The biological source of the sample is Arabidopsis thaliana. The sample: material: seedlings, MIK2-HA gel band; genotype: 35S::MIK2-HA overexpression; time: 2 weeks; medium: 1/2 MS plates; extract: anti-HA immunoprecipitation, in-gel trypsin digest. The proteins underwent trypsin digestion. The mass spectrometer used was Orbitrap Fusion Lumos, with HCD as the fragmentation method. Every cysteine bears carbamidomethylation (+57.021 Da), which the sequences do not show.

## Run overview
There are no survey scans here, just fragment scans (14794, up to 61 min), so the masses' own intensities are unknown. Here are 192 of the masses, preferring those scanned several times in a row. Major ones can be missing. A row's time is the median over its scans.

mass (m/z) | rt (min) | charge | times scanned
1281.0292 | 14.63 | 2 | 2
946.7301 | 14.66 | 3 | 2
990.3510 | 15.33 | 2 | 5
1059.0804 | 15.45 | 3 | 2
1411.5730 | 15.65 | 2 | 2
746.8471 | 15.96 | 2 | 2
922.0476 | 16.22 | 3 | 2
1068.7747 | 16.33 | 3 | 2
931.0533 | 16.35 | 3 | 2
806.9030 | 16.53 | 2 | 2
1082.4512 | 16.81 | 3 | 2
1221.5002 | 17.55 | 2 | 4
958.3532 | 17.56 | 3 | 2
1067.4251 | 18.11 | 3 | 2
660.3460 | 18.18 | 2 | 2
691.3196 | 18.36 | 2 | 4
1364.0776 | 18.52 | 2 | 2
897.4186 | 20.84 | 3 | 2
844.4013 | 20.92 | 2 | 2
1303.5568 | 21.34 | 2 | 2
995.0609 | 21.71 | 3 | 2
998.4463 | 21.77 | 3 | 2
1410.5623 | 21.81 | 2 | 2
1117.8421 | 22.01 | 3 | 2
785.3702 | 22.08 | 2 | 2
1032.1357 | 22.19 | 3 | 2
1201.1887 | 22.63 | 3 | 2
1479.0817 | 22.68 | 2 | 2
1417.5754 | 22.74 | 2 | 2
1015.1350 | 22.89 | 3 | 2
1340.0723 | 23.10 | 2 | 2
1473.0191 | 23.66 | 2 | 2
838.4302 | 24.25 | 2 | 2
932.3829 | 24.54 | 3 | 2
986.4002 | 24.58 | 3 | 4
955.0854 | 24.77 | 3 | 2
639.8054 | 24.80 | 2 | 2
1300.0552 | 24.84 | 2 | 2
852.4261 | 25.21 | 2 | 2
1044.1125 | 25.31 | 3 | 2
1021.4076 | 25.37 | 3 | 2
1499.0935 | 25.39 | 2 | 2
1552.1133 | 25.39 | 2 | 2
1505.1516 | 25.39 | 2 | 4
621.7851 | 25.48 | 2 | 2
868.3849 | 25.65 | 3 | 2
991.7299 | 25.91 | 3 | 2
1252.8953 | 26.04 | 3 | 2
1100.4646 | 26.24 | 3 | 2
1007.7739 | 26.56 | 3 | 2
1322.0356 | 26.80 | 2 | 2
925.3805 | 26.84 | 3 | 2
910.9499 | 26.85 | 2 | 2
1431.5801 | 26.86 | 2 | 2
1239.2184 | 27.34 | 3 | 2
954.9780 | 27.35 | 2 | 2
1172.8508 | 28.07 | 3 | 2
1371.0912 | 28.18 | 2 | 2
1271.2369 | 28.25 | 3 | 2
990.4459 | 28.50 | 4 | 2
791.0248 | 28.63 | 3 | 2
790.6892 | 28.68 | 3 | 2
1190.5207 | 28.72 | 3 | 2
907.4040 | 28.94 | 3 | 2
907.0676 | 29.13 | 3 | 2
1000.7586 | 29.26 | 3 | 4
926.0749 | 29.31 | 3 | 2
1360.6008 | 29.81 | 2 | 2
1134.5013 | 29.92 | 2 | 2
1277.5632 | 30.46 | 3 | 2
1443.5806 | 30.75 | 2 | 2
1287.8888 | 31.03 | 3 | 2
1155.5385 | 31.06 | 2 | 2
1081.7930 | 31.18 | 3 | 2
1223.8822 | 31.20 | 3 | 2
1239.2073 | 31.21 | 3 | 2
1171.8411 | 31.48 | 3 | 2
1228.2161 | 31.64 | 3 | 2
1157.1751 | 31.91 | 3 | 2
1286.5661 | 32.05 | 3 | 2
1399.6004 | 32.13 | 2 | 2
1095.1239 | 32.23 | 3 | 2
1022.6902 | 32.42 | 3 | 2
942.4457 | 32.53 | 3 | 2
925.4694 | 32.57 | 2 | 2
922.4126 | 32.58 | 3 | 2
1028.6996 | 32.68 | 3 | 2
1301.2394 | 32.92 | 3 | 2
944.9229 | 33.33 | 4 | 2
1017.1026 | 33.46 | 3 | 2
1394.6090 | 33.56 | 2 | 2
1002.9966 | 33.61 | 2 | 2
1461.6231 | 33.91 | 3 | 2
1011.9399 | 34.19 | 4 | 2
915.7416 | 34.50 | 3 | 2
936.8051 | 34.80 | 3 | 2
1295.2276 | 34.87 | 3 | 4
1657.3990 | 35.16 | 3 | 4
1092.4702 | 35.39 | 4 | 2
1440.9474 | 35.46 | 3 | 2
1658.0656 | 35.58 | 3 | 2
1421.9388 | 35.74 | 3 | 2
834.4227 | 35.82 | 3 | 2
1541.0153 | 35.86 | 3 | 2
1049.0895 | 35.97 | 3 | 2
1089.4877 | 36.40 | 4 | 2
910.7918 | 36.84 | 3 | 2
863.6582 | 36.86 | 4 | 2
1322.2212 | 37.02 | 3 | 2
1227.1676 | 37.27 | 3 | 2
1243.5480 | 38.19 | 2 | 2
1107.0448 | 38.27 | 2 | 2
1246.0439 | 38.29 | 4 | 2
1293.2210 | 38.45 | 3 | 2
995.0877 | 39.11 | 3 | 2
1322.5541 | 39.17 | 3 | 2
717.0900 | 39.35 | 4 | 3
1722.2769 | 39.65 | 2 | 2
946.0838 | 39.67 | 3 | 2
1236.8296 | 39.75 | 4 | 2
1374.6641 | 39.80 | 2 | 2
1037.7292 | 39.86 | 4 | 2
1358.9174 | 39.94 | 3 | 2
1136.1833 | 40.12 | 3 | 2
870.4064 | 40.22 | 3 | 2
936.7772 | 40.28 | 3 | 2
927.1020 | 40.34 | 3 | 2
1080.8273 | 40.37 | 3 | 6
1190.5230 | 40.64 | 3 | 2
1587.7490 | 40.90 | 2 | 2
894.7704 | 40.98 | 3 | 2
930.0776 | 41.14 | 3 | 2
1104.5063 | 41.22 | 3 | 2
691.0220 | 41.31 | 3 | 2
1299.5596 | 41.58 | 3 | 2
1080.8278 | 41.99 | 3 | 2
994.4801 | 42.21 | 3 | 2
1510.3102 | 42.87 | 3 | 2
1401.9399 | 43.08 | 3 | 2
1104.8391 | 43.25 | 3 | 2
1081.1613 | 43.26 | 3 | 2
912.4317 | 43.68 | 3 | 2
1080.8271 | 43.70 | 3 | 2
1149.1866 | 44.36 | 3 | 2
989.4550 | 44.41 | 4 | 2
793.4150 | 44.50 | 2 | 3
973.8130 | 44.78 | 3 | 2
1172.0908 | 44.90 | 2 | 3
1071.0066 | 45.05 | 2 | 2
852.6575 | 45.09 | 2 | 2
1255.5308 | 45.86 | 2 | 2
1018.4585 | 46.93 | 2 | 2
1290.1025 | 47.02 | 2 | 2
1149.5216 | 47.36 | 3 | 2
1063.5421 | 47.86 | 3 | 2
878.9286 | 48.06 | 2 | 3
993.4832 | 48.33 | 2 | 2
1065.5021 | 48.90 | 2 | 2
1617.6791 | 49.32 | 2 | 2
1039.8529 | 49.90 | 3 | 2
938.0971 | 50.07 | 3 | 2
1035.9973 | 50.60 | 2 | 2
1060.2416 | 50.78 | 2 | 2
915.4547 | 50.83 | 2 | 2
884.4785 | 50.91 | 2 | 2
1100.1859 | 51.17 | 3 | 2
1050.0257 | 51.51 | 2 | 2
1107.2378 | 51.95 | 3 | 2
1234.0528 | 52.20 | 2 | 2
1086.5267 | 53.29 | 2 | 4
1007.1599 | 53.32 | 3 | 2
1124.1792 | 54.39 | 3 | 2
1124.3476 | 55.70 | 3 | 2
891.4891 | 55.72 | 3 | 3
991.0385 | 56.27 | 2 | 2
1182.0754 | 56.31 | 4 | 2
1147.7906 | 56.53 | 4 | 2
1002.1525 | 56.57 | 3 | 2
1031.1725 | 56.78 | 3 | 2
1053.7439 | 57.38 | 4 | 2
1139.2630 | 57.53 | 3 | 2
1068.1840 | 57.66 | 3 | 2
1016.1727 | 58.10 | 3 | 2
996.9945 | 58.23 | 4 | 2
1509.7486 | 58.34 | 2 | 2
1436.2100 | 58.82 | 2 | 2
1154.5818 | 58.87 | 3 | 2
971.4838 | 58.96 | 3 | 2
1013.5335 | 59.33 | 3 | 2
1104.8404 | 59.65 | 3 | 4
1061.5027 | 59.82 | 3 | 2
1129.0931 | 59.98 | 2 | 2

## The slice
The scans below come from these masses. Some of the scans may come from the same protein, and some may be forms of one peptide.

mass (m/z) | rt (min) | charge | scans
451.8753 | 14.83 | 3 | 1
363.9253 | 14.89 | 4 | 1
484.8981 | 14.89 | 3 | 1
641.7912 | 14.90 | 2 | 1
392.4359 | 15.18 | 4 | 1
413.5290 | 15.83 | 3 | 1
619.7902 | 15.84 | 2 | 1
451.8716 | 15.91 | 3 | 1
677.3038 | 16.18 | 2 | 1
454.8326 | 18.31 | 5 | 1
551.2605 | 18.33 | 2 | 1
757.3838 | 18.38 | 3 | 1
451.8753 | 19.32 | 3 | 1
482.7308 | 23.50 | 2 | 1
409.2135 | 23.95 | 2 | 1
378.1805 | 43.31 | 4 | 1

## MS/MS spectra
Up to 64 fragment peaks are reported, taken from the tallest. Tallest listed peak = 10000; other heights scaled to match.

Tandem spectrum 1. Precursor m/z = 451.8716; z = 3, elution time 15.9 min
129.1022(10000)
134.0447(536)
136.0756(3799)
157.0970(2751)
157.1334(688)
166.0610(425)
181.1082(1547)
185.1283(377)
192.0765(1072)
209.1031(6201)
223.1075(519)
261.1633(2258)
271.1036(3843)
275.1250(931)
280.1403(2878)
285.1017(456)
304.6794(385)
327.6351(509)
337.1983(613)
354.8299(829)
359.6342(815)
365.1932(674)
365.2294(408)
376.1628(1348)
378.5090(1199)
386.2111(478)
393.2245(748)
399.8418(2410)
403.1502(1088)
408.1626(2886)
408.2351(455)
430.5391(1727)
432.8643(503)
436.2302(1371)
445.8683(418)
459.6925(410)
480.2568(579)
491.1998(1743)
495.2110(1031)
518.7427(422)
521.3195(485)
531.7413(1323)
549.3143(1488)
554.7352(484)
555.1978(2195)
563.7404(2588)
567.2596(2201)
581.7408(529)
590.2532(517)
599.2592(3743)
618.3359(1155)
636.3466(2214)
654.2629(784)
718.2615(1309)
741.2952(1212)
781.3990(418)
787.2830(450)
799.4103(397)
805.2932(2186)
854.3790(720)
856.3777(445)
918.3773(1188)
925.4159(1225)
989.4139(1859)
Peptide matches: {"GVAHALSYM[+15.9949]HHD": "confident"}
Source protein: MDIS1-interacting receptor like kinase 2 (MIK2, Q8VZG8) (or a close relative)
Peak labels:
  129.1022 a2
  134.0447 y1
  136.0756 immonium Y
  157.0970 b2
  157.1334 internal AL-CO
  181.1082 internal AH-CO
  185.1283 internal AL
  209.1031 internal AH
  271.1036 y2
  275.1250 internal HH
  280.1403 internal AHA
  285.1017 internal M[+15.9949]H
  327.6351 y5-CH4SO++
  337.1983 a4
  359.6342 y5++
  365.1932 b4
  376.1628 y9+++
  393.2245 internal AHAL
  399.8418 y10+++
  403.1502 y6++
  408.1626 y3
  408.2351 a5
  430.5391 precursor-CH4SO+++
  432.8643 y11+++
  436.2302 b5
  445.8683 precursor-H2O+++
  459.6925 y7++
  491.1998 y4-CH4SO
  495.2110 y8++
  521.3195 a6
  531.7413 y9-CH4SO++
  549.3143 b6
  554.7352 y9-H2O++
  555.1978 y4
  563.7404 y9++
  567.2596 y10-CH4SO++
  590.2532 y10-H2O++
  599.2592 y10++
  618.3359 b7-H2O
  636.3466 b7
  654.2629 y5-CH4SO
  718.2615 y5
  741.2952 y6-CH4SO
  781.3990 b8-H2O
  787.2830 y6-H2O
  799.4103 b8
  805.2932 y6
  854.3790 y7-CH4SO
  918.3773 y7
  925.4159 y8-CH4SO
  989.4139 y8

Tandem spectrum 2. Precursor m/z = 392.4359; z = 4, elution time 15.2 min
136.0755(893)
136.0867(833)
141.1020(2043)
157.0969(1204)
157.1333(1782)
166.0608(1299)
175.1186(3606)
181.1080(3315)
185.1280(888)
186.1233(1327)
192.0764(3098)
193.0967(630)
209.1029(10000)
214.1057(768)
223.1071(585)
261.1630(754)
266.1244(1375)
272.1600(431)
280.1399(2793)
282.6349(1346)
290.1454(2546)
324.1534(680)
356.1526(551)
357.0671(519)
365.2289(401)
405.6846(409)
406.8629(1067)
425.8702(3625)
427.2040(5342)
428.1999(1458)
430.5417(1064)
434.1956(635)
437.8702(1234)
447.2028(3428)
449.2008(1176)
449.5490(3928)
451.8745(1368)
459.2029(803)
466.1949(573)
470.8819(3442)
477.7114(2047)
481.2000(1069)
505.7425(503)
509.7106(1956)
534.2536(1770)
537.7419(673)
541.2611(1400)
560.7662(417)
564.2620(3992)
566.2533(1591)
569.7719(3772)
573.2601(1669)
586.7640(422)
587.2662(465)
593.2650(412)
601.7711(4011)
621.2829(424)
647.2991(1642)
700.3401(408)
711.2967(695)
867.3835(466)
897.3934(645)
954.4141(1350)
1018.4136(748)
Peptide matches: unknown

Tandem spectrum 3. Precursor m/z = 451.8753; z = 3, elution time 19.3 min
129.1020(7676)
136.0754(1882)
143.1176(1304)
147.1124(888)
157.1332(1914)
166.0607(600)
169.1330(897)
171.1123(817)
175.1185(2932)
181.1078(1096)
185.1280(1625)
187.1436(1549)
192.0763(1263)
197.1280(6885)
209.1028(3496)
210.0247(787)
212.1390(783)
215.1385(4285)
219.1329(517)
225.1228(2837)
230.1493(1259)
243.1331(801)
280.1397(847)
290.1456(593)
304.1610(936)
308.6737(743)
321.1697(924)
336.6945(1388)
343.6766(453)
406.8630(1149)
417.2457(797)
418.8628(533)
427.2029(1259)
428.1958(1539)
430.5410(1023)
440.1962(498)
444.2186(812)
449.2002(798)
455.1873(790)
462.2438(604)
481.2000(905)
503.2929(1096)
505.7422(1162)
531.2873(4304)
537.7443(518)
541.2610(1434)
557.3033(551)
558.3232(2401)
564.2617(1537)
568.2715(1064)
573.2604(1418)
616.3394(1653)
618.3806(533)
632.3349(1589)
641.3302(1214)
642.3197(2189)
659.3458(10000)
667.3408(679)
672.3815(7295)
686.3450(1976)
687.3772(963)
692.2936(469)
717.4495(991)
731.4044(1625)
Peptide matches: {"AHALSYM[+15.9949]HHDR": "confident"}
Source protein: MDIS1-interacting receptor like kinase 2 (MIK2, Q8VZG8) (or a close relative)
Peak labels:
  136.0754 immonium Y
  175.1185 y1
  181.1078 a2
  209.1028 b2
  280.1397 b3
  290.1456 y2
  427.2029 y3
  428.1958 y10+++
  430.5410 precursor-CH4SO+++
  449.2002 y7-CH4SO++
  462.2438 b5-H2O
  481.2000 y7++
  505.7422 y8-CH4SO++
  537.7443 y8++
  541.2610 y9-CH4SO++
  564.2617 y4
  573.2604 y9++

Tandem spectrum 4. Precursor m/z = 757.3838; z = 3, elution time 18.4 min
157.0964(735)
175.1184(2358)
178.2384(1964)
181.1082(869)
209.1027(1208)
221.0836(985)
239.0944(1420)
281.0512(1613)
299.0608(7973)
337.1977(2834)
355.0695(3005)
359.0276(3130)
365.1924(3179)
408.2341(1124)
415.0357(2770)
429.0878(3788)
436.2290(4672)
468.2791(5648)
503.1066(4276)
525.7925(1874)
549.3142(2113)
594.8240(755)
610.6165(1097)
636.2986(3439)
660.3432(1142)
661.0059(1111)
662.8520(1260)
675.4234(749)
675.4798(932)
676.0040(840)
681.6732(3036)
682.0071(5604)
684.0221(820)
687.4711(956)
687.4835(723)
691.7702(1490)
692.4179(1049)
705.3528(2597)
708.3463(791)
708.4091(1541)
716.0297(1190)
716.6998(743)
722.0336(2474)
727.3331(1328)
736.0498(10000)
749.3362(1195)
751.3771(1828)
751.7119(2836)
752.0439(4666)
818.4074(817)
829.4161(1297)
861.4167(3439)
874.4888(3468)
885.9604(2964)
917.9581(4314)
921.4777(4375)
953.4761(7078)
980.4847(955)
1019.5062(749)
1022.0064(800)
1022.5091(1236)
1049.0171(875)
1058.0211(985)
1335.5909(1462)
Against scan 1, the neutral mass is about 916.54 Da heavier. Recurring here: scan 1's b2, b4, b5 and b6. Moved by the same mass, divided by the ion's charge: that scan's y6++ to 861.4167 (y14++ here), y7++ to 917.9581 (y15++ here), y8++ to 953.4761 (y16++ here), y9++ to 1022.0064 (y17++ here), y9+++ to 681.6732 (y17+++ here).
Peptide matches: {"GVAHALSYM[+15.9949]HHDRSPAIVHR": "confident"}
Source protein: MDIS1-interacting receptor like kinase 2 (MIK2, Q8VZG8)
Peak labels:
  157.0964 b2
  175.1184 y1
  337.1977 a4
  365.1924 b4
  408.2341 a5
  436.2290 b5
  468.2791 y8++
  525.7925 y9++
  549.3142 b6
  662.8520 y11++
  681.6732 y17+++
  682.0071 y17+++ 13C
  692.4179 y6
  705.3528 y18+++
  736.0498 precursor-CH4SO+++
  751.3771 precursor-H2O+++
  751.7119 precursor-NH3+++
  752.0439 precursor-NH3+++ 13C
  829.4161 y14-CH4SO++
  861.4167 y14++
  885.9604 y15-CH4SO++
  917.9581 y15++
  921.4777 y16-CH4SO++
  953.4761 y16++
  1019.5062 b10-CH4SO
  1022.0064 y17++
  1022.5091 y17++ 13C
  1049.0171 y18-NH3++
  1335.5909 b12

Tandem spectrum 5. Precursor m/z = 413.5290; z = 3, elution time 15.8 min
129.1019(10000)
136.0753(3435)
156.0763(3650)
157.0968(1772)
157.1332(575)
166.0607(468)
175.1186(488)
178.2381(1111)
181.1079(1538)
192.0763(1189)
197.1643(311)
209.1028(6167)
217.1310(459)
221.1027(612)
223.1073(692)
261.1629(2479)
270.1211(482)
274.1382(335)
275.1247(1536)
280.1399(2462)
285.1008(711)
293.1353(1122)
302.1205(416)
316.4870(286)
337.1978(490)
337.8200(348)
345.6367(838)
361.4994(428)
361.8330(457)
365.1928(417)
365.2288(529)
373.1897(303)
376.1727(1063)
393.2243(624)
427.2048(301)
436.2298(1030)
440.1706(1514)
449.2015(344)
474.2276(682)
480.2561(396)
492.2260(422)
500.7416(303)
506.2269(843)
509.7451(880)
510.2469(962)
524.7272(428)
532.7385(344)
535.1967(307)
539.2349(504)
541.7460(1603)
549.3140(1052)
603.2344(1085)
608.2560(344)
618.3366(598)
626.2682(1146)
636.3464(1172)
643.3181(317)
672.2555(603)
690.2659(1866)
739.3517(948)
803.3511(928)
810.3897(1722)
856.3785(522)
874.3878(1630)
Against scan 1, this peptide measures about 115.03 Da lighter. Shared peaks include that scan's b2, b4, b5, b6 and b7. Moved by the same mass, divided by the ion's charge: that scan's y2 to 156.0763 (y1 here), y3 to 293.1353 (y2 here), y4 to 440.1706 (y3 here), y5 to 603.2344 (y4 here), y5++ to 302.1205 (y4++ here).
Peptide matches: {"GVAHALSYM[+15.9949]HH": "confident"}
Source protein: MDIS1-interacting receptor like kinase 2 (MIK2, Q8VZG8) (or a close relative)
Peak labels:
  129.1019 a2
  136.0753 immonium Y
  156.0763 y1
  157.0968 b2
  181.1079 internal AH-CO
  209.1028 internal AH
  270.1211 y4-CH4SO++
  275.1247 y2-H2O
  280.1399 internal AHA
  285.1008 internal M[+15.9949]H
  293.1353 y2
  302.1205 y4++
  337.1978 a4
  337.8200 y8+++
  345.6367 y5++
  361.4994 y9+++
  361.8330 y9+++ 13C
  365.1928 b4
  376.1727 y3-CH4SO
  393.2243 internal AHAL
  436.2298 b5
  440.1706 y3
  474.2276 y8-CH4SO++
  506.2269 y8++
  509.7451 y9-CH4SO++
  510.2469 y9-CH4SO++ 13C
  532.7385 y9-H2O++
  535.1967 internal SYM[+15.9949]H
  539.2349 y4-CH4SO
  541.7460 y9++
  549.3140 b6
  603.2344 y4
  618.3366 b7-H2O
  626.2682 y5-CH4SO
  636.3464 b7
  672.2555 y5-H2O
  690.2659 y5
  739.3517 y6-CH4SO
  803.3511 y6
  810.3897 y7-CH4SO
  856.3785 y7-H2O
  874.3878 y7

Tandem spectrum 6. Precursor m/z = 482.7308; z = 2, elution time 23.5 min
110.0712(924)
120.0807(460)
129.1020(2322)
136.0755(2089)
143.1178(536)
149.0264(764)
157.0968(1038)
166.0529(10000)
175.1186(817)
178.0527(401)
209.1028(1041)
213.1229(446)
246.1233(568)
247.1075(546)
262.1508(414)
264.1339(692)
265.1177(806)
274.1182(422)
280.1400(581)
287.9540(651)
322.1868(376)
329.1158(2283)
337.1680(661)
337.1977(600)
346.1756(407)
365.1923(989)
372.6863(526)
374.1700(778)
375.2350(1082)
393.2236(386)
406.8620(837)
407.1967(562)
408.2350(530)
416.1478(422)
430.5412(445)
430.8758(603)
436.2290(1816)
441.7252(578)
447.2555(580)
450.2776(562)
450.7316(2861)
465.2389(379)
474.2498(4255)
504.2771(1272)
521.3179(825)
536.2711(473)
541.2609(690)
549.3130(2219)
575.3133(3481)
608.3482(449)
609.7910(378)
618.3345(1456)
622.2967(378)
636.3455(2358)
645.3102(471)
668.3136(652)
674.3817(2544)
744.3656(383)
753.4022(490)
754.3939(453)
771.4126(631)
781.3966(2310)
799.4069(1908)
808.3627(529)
Against scan 5, the neutral mass is about 274.12 Da lighter. Shared peaks include that scan's b2, b4, b5, b6 and b7. Shifted by that mass: scan 5's y3 to 166.0529 (y1 here), y4 to 329.1158 (y2 here), y5 to 416.1478 (y3 here).
Peptide matches: {"GVAHALSYM[+15.9949]": "confident"}
Source protein: MDIS1-interacting receptor like kinase 2 (MIK2, Q8VZG8) (or a close relative)
Peak labels:
  110.0712 immonium H
  129.1020 a2
  136.0755 immonium Y
  157.0968 b2
  166.0529 y1
  209.1028 internal AH
  265.1177 y2-CH4SO
  280.1400 internal AHA
  322.1868 internal HAL
  329.1158 y2
  337.1977 a4
  365.1923 b4
  393.2236 internal AHAL
  408.2350 a5
  416.1478 y3
  436.2290 b5
  450.7316 precursor-CH4SO++
  521.3179 a6
  536.2711 y5-CH4SO
  549.3130 b6
  608.3482 a7
  618.3345 b7-H2O
  636.3455 b7
  744.3656 y7-CH4SO
  771.4126 a8
  781.3966 b8-H2O
  799.4069 b8
  808.3627 y7

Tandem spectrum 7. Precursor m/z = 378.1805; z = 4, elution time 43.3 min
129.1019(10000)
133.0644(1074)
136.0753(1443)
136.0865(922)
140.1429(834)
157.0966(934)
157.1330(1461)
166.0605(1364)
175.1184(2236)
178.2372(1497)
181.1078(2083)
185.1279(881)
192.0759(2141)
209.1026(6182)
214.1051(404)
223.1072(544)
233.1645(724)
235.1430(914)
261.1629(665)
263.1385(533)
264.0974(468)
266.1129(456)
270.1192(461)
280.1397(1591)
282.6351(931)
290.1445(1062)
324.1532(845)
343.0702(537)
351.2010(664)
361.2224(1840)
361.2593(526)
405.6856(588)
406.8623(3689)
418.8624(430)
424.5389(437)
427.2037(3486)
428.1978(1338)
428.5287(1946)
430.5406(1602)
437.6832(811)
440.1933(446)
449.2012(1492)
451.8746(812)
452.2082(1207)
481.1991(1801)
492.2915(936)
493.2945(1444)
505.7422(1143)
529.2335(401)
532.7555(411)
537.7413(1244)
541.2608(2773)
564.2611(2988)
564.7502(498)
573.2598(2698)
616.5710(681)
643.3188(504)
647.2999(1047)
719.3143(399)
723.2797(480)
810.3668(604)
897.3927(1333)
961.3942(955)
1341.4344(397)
Against scan 3, the neutral mass is about 156.09 Da heavier. Recurring here: that scan's y1, y2, y3, y4, y7++, y8++, y9++ and y10+++.
Peptide matches: {"GVAHALSYM[+15.9949]HHDR": "confident"}
Source protein: MDIS1-interacting receptor like kinase 2 (MIK2, Q8VZG8) (or a close relative)
Peak labels:
  129.1019 a2
  136.0753 immonium Y
  157.0966 b2
  175.1184 y1
  214.1051 y3++
  280.1397 internal AHA
  282.6351 y4++
  290.1445 y2
  405.6856 y6-CH4SO++
  427.2037 y3
  428.1978 y10+++
  428.5287 y10+++ 13C
  437.6832 y6++
  449.2012 y7-CH4SO++
  451.8746 y11+++
  452.2082 y11+++ 13C
  481.1991 y7++
  505.7422 y8-CH4SO++
  529.2335 y8-NH3++
  537.7413 y8++
  541.2608 y9-CH4SO++
  564.2611 y4
  564.7502 y9-NH3++
  573.2598 y9++
  647.2999 y5-CH4SO
  810.3668 y6-CH4SO
  897.3927 y7-CH4SO
  961.3942 y7

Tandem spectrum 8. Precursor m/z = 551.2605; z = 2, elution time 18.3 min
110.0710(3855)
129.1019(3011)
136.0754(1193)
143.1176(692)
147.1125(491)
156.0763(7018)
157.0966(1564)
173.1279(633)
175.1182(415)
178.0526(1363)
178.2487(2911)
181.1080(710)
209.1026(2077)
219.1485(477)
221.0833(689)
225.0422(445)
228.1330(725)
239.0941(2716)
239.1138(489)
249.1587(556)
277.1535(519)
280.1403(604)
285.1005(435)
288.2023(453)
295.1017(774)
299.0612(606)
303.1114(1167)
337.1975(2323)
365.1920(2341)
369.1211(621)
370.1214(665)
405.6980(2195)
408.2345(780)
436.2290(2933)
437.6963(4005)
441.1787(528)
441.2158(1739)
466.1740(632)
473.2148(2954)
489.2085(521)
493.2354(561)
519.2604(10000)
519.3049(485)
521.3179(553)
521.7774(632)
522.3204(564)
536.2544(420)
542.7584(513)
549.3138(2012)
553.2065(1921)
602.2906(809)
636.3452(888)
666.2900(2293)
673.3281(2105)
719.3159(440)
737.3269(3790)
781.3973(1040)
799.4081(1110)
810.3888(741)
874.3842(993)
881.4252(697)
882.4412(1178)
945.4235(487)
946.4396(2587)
Against scan 5, this peptide measures about 137.06 Da lighter. Recurring here: scan 5's b2, b4, b5, b6, b7 and y1. Moved by the same mass: scan 5's y3 to 303.1114 (y2 here), y4 to 466.1740 (y3 here), y5 to 553.2065 (y4 here), y6 to 666.2900 (y5 here), y7 to 737.3269 (y6 here).
Peptide matches: {"GVAHALSYM[+15.9949]H": "confident"}
Source protein: MDIS1-interacting receptor like kinase 2 (MIK2, Q8VZG8) (or a close relative)
Peak labels:
  110.0710 immonium H
  129.1019 a2
  136.0754 immonium Y
  156.0763 y1
  157.0966 b2
  181.1080 internal AH-CO
  209.1026 internal AH
  228.1330 b3
  239.1138 y2-CH4SO
  280.1403 internal AHA
  285.1005 y2-H2O
  303.1114 y2
  337.1975 a4
  365.1920 b4
  405.6980 y7-CH4SO++
  408.2345 a5
  436.2290 b5
  437.6963 y7++
  441.2158 y8-CH4SO++
  466.1740 y3
  473.2148 y8++
  489.2085 y4-CH4SO
  519.2604 precursor-CH4SO++
  521.3179 a6
  549.3138 b6
  553.2065 y4
  602.2906 y5-CH4SO
  636.3452 b7
  666.2900 y5
  673.3281 y6-CH4SO
  719.3159 y6-H2O
  737.3269 y6
  781.3973 b8-H2O
  799.4081 b8
  810.3888 y7-CH4SO
  874.3842 y7
  881.4252 y8-CH4SO
  882.4412 b9-CH4SO
  945.4235 y8
  946.4396 b9

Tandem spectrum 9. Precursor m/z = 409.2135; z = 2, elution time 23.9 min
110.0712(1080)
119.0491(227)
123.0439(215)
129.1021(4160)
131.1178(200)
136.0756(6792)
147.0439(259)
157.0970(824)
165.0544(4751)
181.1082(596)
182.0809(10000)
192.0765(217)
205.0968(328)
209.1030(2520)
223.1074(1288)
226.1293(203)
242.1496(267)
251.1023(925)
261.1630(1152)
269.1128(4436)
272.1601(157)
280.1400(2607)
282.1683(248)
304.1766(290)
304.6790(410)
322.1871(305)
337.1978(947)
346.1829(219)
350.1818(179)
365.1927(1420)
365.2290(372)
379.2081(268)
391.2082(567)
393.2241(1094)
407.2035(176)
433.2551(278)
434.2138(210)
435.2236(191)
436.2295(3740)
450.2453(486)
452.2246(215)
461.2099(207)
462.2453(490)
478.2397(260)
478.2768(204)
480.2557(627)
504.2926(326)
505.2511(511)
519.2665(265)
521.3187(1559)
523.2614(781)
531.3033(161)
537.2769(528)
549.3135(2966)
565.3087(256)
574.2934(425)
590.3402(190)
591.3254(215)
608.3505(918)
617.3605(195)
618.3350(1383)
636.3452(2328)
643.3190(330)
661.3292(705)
Relative to scan 6, the neutral mass is about 147.03 Da lighter. Recurring here: that scan's b2, b4, b5, b6 and b7. Moved by the same mass: scan 6's y2 to 182.0809 (y1 here), y3 to 269.1128 (y2 here), y7 to 661.3292 (y6 here).
Peptide matches: {"GVAHALSY": "confident"}
Source protein: MDIS1-interacting receptor like kinase 2 (MIK2, Q8VZG8) (or a close relative)
Peak labels:
  110.0712 immonium H
  129.1021 a2
  136.0756 immonium Y
  157.0970 b2
  181.1082 internal AH-CO
  182.0809 y1
  209.1030 internal AH
  251.1023 y2-H2O
  269.1128 y2
  272.1601 internal ALS
  280.1400 internal AHA
  322.1871 internal HAL
  337.1978 a4
  365.1927 b4
  379.2081 internal VAHA
  393.2241 internal AHAL
  435.2236 y4-H2O
  436.2295 b5
  521.3187 a6
  531.3033 b6-H2O
  549.3135 b6
  608.3505 a7
  618.3350 b7-H2O
  636.3452 b7
  643.3190 y6-H2O
  661.3292 y6

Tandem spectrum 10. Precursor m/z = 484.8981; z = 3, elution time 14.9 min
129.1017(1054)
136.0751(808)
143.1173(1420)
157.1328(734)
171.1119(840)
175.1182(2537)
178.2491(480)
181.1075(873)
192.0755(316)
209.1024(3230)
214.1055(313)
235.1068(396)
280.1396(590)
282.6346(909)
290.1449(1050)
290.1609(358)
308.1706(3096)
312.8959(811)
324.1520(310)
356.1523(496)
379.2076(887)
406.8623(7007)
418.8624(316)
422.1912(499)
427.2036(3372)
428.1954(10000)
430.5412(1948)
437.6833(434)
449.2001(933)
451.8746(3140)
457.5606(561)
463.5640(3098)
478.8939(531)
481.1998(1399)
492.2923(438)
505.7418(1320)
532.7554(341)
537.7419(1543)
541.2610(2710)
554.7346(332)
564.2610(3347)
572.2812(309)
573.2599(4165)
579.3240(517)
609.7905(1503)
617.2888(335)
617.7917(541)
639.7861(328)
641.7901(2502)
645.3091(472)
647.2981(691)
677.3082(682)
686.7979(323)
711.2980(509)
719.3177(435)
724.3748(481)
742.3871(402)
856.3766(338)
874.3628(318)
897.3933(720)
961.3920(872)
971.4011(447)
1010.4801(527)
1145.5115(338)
Relative to scan 7, this peptide measures about 57.02 Da lighter. Shared peaks include that scan's y4++, y6++, y7, y7++, y8++, y9++, y10+++ and y11+++.
Peptide matches: {"VAHALSYM[+15.9949]HHDR": "confident"}
Source protein: MDIS1-interacting receptor like kinase 2 (MIK2, Q8VZG8) (or a close relative)
Peak labels:
  136.0751 immonium Y
  143.1173 a2
  171.1119 b2
  175.1182 y1
  181.1075 internal AH-CO
  209.1024 internal AH
  214.1055 y3++
  280.1396 internal AHA
  282.6346 y4++
  290.1449 y2
  308.1706 b3
  324.1520 y5-CH4SO++
  356.1523 y5++
  379.2076 b4
  427.2036 y3
  428.1954 y10+++
  437.6833 y6++
  449.2001 y7-CH4SO++
  451.8746 y11+++
  463.5640 precursor-CH4SO+++
  478.8939 precursor-H2O+++
  481.1998 y7++
  492.2923 b5
  505.7418 y8-CH4SO++
  537.7419 y8++
  541.2610 y9-CH4SO++
  564.2610 y4
  573.2599 y9++
  579.3240 b6
  609.7905 y10-CH4SO++
  639.7861 b11++
  641.7901 y10++
  645.3091 y11-CH4SO++
  647.2981 y5-CH4SO
  677.3082 y11++
  711.2980 y5
  724.3748 b7-H2O
  742.3871 b7
  874.3628 y6
  897.3933 y7-CH4SO
  961.3920 y7
  1010.4801 y8-CH4SO
  1145.5115 y9

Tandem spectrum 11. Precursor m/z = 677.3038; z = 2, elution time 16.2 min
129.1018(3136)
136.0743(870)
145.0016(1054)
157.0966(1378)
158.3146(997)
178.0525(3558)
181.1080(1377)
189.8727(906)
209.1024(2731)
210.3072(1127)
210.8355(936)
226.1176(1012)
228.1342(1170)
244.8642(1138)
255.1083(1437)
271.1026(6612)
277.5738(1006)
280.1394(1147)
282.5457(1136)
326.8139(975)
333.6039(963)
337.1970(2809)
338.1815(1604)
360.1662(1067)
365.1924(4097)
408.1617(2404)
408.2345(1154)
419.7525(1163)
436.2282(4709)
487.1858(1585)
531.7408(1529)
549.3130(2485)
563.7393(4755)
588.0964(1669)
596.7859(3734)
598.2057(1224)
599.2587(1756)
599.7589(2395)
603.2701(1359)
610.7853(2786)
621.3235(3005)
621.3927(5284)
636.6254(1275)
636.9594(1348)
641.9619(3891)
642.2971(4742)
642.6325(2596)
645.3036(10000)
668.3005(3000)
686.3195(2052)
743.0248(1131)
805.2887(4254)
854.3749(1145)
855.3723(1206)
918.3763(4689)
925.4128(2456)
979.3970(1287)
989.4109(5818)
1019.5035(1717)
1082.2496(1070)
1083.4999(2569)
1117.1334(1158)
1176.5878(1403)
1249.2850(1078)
The same neutral mass as scan 1, at another charge and at about the same time. Shared peaks include that scan's b6, y2, y3, y6, y7, y8, y9++ and y10++.
Peptide matches: {"GVAHALSYM[+15.9949]HHD": "confident"}
Source protein: MDIS1-interacting receptor like kinase 2 (MIK2, Q8VZG8) (or a close relative)
Peak labels:
  129.1018 a2
  136.0743 immonium Y
  157.0966 b2
  228.1342 b3
  271.1026 y2
  280.1394 internal AHA
  337.1970 a4
  365.1924 b4
  408.1617 y3
  408.2345 a5
  436.2282 b5
  531.7408 y9-CH4SO++
  549.3130 b6
  563.7393 y9++
  599.2587 y10++
  599.7589 y10++ 13C
  610.7853 b11++
  645.3036 precursor-CH4SO++
  668.3005 precursor-H2O++
  805.2887 y6
  854.3749 y7-CH4SO
  855.3723 y7-CH4SO 13C
  918.3763 y7
  925.4128 y8-CH4SO
  989.4109 y8
  1019.5035 b10-CH4SO
  1083.4999 b10

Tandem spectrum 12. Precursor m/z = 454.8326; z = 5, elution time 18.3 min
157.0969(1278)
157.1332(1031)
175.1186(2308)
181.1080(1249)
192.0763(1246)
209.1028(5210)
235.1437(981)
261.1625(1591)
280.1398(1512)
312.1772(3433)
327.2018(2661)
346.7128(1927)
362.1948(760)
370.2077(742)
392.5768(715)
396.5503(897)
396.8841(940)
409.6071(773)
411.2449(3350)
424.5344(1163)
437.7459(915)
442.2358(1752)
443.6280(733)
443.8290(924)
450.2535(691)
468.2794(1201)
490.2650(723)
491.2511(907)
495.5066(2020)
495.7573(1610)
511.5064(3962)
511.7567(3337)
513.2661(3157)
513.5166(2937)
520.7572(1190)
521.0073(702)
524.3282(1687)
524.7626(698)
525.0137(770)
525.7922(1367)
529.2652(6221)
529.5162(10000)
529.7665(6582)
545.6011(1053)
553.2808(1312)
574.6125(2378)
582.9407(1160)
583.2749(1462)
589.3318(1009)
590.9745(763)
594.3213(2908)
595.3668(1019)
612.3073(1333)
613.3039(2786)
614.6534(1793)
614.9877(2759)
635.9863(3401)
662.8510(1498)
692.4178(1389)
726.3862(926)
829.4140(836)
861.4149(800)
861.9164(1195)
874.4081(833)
Same neutral mass as scan 4, in a different charge state and at about the same time. Shared peaks include scan 4's b2, y1, y6, y8++, y9++, y11++ and y14++.
Peptide matches: {"GVAHALSYM[+15.9949]HHDRSPAIVHR": "confident"}
Source protein: MDIS1-interacting receptor like kinase 2 (MIK2, Q8VZG8)
Peak labels:
  157.0969 b2
  175.1186 y1
  280.1398 internal AHA
  312.1772 y2
  346.7128 y6++
  396.5503 y10+++
  396.8841 y10+++ 13C
  411.2449 y3
  442.2358 y11+++
  468.2794 y8++
  491.2511 y12+++
  524.3282 y4
  525.7922 y9++
  545.6011 y13+++
  574.6125 y14+++
  582.9407 b16+++
  583.2749 b16+++ 13C
  594.3213 y10++
  595.3668 y5
  612.3073 y15+++
  635.9863 y16+++
  662.8510 y11++
  692.4178 y6
  829.4140 y14-CH4SO++
  861.4149 y14++
  861.9164 y14++ 13C

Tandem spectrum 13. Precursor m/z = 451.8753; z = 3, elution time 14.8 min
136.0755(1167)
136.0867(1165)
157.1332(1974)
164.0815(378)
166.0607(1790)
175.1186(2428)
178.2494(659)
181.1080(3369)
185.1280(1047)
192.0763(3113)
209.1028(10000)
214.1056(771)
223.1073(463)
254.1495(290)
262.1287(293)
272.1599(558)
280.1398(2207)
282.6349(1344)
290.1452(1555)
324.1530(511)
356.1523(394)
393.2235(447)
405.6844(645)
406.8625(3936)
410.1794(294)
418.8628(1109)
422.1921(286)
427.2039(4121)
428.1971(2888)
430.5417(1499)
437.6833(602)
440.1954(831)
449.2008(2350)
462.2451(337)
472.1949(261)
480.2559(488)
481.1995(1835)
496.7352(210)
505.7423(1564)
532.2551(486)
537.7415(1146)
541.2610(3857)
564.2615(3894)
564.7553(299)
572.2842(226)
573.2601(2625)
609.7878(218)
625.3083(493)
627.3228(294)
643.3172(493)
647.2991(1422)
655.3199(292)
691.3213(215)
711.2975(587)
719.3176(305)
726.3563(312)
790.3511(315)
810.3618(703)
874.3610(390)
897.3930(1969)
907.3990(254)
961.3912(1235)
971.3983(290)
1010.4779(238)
Same precursor as scan 3, but 4 min earlier. Shared peaks include scan 3's y1, y2, y3, y4, y7++, y8++, y9++ and y10+++.
Peptide matches: {"AHALSYM[+15.9949]HHDR": "confident"}
Source protein: MDIS1-interacting receptor like kinase 2 (MIK2, Q8VZG8) (or a close relative)
Peak labels:
  136.0755 immonium Y
  157.1332 internal AL-CO
  175.1186 y1
  181.1080 a2
  185.1280 internal AL
  209.1028 b2
  214.1056 y3++
  254.1495 internal ALS-H2O
  262.1287 b3-H2O
  272.1599 internal ALS
  280.1398 b3
  282.6349 y4++
  290.1452 y2
  324.1530 y5-CH4SO++
  356.1523 y5++
  393.2235 b4
  405.6844 y6-CH4SO++
  410.1794 y3-NH3
  427.2039 y3
  428.1971 y10+++
  430.5417 precursor-CH4SO+++
  437.6833 y6++
  449.2008 y7-CH4SO++
  462.2451 b5-H2O
  472.1949 y7-H2O++
  480.2559 b5
  481.1995 y7++
  505.7423 y8-CH4SO++
  537.7415 y8++
  541.2610 y9-CH4SO++
  564.2615 y4
  573.2601 y9++
  625.3083 b6-H2O
  643.3172 b6
  647.2991 y5-CH4SO
  711.2975 y5
  726.3563 b7-CH4SO
  790.3511 b7
  810.3618 y6-CH4SO
  874.3610 y6
  897.3930 y7-CH4SO
  961.3912 y7
  1010.4779 y8-CH4SO

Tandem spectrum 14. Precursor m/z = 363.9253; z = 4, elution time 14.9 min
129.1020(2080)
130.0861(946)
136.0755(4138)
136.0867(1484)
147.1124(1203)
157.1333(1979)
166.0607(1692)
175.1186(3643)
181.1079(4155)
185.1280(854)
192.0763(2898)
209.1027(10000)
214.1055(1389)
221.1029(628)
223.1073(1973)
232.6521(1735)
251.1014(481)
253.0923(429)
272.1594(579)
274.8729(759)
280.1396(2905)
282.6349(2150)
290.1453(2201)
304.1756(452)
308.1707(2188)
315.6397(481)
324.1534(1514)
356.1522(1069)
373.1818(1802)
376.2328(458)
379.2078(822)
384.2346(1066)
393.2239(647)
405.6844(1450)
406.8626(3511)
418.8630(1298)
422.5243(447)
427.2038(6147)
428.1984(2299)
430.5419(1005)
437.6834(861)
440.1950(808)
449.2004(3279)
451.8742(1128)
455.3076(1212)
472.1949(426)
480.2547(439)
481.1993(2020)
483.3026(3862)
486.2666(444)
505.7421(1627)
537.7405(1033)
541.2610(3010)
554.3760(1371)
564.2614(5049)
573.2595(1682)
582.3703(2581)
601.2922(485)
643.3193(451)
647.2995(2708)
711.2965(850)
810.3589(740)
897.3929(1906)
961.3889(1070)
The same neutral mass as scan 10, in a different charge state and at about the same time. Recurring here: that scan's y5++, y6++, y7, y7++, y8++, y9++, y10+++ and y11+++.
Peptide matches: {"VAHALSYM[+15.9949]HHDR": "confident"}
Source protein: MDIS1-interacting receptor like kinase 2 (MIK2, Q8VZG8) (or a close relative)
Peak labels:
  136.0755 immonium Y
  175.1186 y1
  214.1055 y3++
  272.1594 internal ALS
  280.1396 internal AHA
  282.6349 y4++
  290.1453 y2
  308.1707 b3
  324.1534 y5-CH4SO++
  356.1522 y5++
  379.2078 b4
  393.2239 internal AHAL
  405.6844 y6-CH4SO++
  427.2038 y3
  428.1984 y10+++
  437.6834 y6++
  449.2004 y7-CH4SO++
  451.8742 y11+++
  472.1949 y7-H2O++
  481.1993 y7++
  505.7421 y8-CH4SO++
  537.7405 y8++
  541.2610 y9-CH4SO++
  564.2614 y4
  573.2595 y9++
  647.2995 y5-CH4SO
  711.2965 y5
  810.3589 y6-CH4SO
  897.3929 y7-CH4SO
  961.3889 y7

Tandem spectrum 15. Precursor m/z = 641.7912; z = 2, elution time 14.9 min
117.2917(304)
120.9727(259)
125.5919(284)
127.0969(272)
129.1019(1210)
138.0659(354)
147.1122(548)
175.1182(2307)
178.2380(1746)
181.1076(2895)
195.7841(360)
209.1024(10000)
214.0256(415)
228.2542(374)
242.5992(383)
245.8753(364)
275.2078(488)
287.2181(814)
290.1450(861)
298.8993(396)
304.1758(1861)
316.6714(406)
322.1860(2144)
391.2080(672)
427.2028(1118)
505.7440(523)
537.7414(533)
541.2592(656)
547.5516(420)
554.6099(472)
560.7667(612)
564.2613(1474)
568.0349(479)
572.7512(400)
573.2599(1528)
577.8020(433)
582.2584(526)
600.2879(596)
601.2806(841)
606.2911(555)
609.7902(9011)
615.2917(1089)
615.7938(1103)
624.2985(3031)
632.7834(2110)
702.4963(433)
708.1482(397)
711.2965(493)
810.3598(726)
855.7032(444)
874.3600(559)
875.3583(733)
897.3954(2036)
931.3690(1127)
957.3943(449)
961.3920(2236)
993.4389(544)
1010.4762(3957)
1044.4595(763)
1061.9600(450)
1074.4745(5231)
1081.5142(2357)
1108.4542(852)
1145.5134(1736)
Relative to scan 3, this peptide measures about 71.04 Da lighter. The peaks in common include that scan's y1, y2, y3, y4, y8++ and y9++. Moved by the same mass: scan 3's b3 to 209.1024 (b2 here).
Peptide matches: {"HALSYM[+15.9949]HHDR": "confident"}
Source protein: MDIS1-interacting receptor like kinase 2 (MIK2, Q8VZG8) (or a close relative)
Peak labels:
  175.1182 y1
  181.1076 a2
  209.1024 b2
  290.1450 y2
  304.1758 b3-H2O
  322.1860 b3
  391.2080 b4-H2O
  427.2028 y3
  505.7440 y8-CH4SO++
  537.7414 y8++
  541.2592 y9-CH4SO++
  564.2613 y4
  573.2599 y9++
  609.7902 precursor-CH4SO++
  632.7834 precursor-H2O++
  711.2965 y5
  810.3598 y6-CH4SO
  874.3600 y6
  897.3954 y7-CH4SO
  961.3920 y7
  993.4389 b8
  1010.4762 y8-CH4SO
  1044.4595 b9-CH4SO
  1074.4745 y8
  1081.5142 y9-CH4SO
  1108.4542 b9
  1145.5134 y9

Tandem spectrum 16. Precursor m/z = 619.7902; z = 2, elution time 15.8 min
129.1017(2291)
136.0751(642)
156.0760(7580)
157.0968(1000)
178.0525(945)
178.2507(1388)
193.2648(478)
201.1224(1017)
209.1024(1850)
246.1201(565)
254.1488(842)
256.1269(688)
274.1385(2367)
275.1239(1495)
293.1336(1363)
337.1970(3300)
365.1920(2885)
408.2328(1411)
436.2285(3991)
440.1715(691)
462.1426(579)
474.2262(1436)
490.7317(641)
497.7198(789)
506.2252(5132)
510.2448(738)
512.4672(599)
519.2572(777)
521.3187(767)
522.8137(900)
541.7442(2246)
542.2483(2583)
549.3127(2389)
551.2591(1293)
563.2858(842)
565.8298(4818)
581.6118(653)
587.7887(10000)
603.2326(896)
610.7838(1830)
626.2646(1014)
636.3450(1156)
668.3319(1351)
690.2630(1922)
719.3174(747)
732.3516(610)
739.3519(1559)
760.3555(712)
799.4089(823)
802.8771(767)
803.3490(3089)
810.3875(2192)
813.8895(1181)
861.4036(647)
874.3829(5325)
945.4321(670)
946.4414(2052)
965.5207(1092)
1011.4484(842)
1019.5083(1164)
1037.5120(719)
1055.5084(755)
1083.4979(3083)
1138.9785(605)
The same neutral mass as scan 5, at another charge and at about the same time. Shared peaks include scan 5's y2, y3, y4, y5, y6, y7, y8++ and y9++.
Peptide matches: {"GVAHALSYM[+15.9949]HH": "confident"}
Source protein: MDIS1-interacting receptor like kinase 2 (MIK2, Q8VZG8) (or a close relative)
Peak labels:
  129.1017 a2
  136.0751 immonium Y
  156.0760 y1
  157.0968 b2
  201.1224 internal LS
  209.1024 internal AH
  275.1239 y2-H2O
  293.1336 y2
  337.1970 a4
  365.1920 b4
  408.2328 a5
  436.2285 b5
  440.1715 y3
  474.2262 y8-CH4SO++
  506.2252 y8++
  521.3187 a6
  541.7442 y9++
  542.2483 b10++
  549.3127 b6
  587.7887 precursor-CH4SO++
  603.2326 y4
  610.7838 precursor-H2O++
  626.2646 y5-CH4SO
  636.3450 b7
  690.2630 y5
  739.3519 y6-CH4SO
  799.4089 b8
  803.3490 y6
  810.3875 y7-CH4SO
  874.3829 y7
  946.4414 b9
  1011.4484 y8
  1019.5083 b10-CH4SO
  1055.5084 a10
  1083.4979 b10

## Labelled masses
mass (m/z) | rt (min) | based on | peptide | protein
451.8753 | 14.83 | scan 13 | AHALSYM[+15.9949]HHDR | MIK2 (or a close relative)
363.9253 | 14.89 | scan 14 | VAHALSYM[+15.9949]HHDR | MIK2 (or a close relative)
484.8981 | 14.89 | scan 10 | VAHALSYM[+15.9949]HHDR | MIK2 (or a close relative)
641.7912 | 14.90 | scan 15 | HALSYM[+15.9949]HHDR | MIK2 (or a close relative)
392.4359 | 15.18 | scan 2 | unknown | -
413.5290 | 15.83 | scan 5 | GVAHALSYM[+15.9949]HH | MIK2 (or a close relative)
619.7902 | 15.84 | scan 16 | GVAHALSYM[+15.9949]HH | MIK2 (or a close relative)
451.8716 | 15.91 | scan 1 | GVAHALSYM[+15.9949]HHD | MIK2 (or a close relative)
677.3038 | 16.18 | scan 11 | GVAHALSYM[+15.9949]HHD | MIK2 (or a close relative)
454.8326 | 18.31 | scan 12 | GVAHALSYM[+15.9949]HHDRSPAIVHR | MIK2
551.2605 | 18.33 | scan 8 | GVAHALSYM[+15.9949]H | MIK2 (or a close relative)
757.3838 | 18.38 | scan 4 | GVAHALSYM[+15.9949]HHDRSPAIVHR | MIK2
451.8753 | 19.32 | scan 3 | AHALSYM[+15.9949]HHDR | MIK2 (or a close relative)
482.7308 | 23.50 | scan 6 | GVAHALSYM[+15.9949] | MIK2 (or a close relative)
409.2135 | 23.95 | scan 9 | GVAHALSY | MIK2 (or a close relative)
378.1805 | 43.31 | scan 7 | GVAHALSYM[+15.9949]HHDR | MIK2 (or a close relative)

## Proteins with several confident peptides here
- Scans 1, 3, 4, 5, 6, 7, 8, 9, 10, 11, 12, 13, 14, 15 and 16: 10 peptides of MDIS1-interacting receptor like kinase 2 (MIK2, Q8VZG8). These scans cover residues 885-904 of its 1045 residues. 9 of the peptides could also come from a close relative.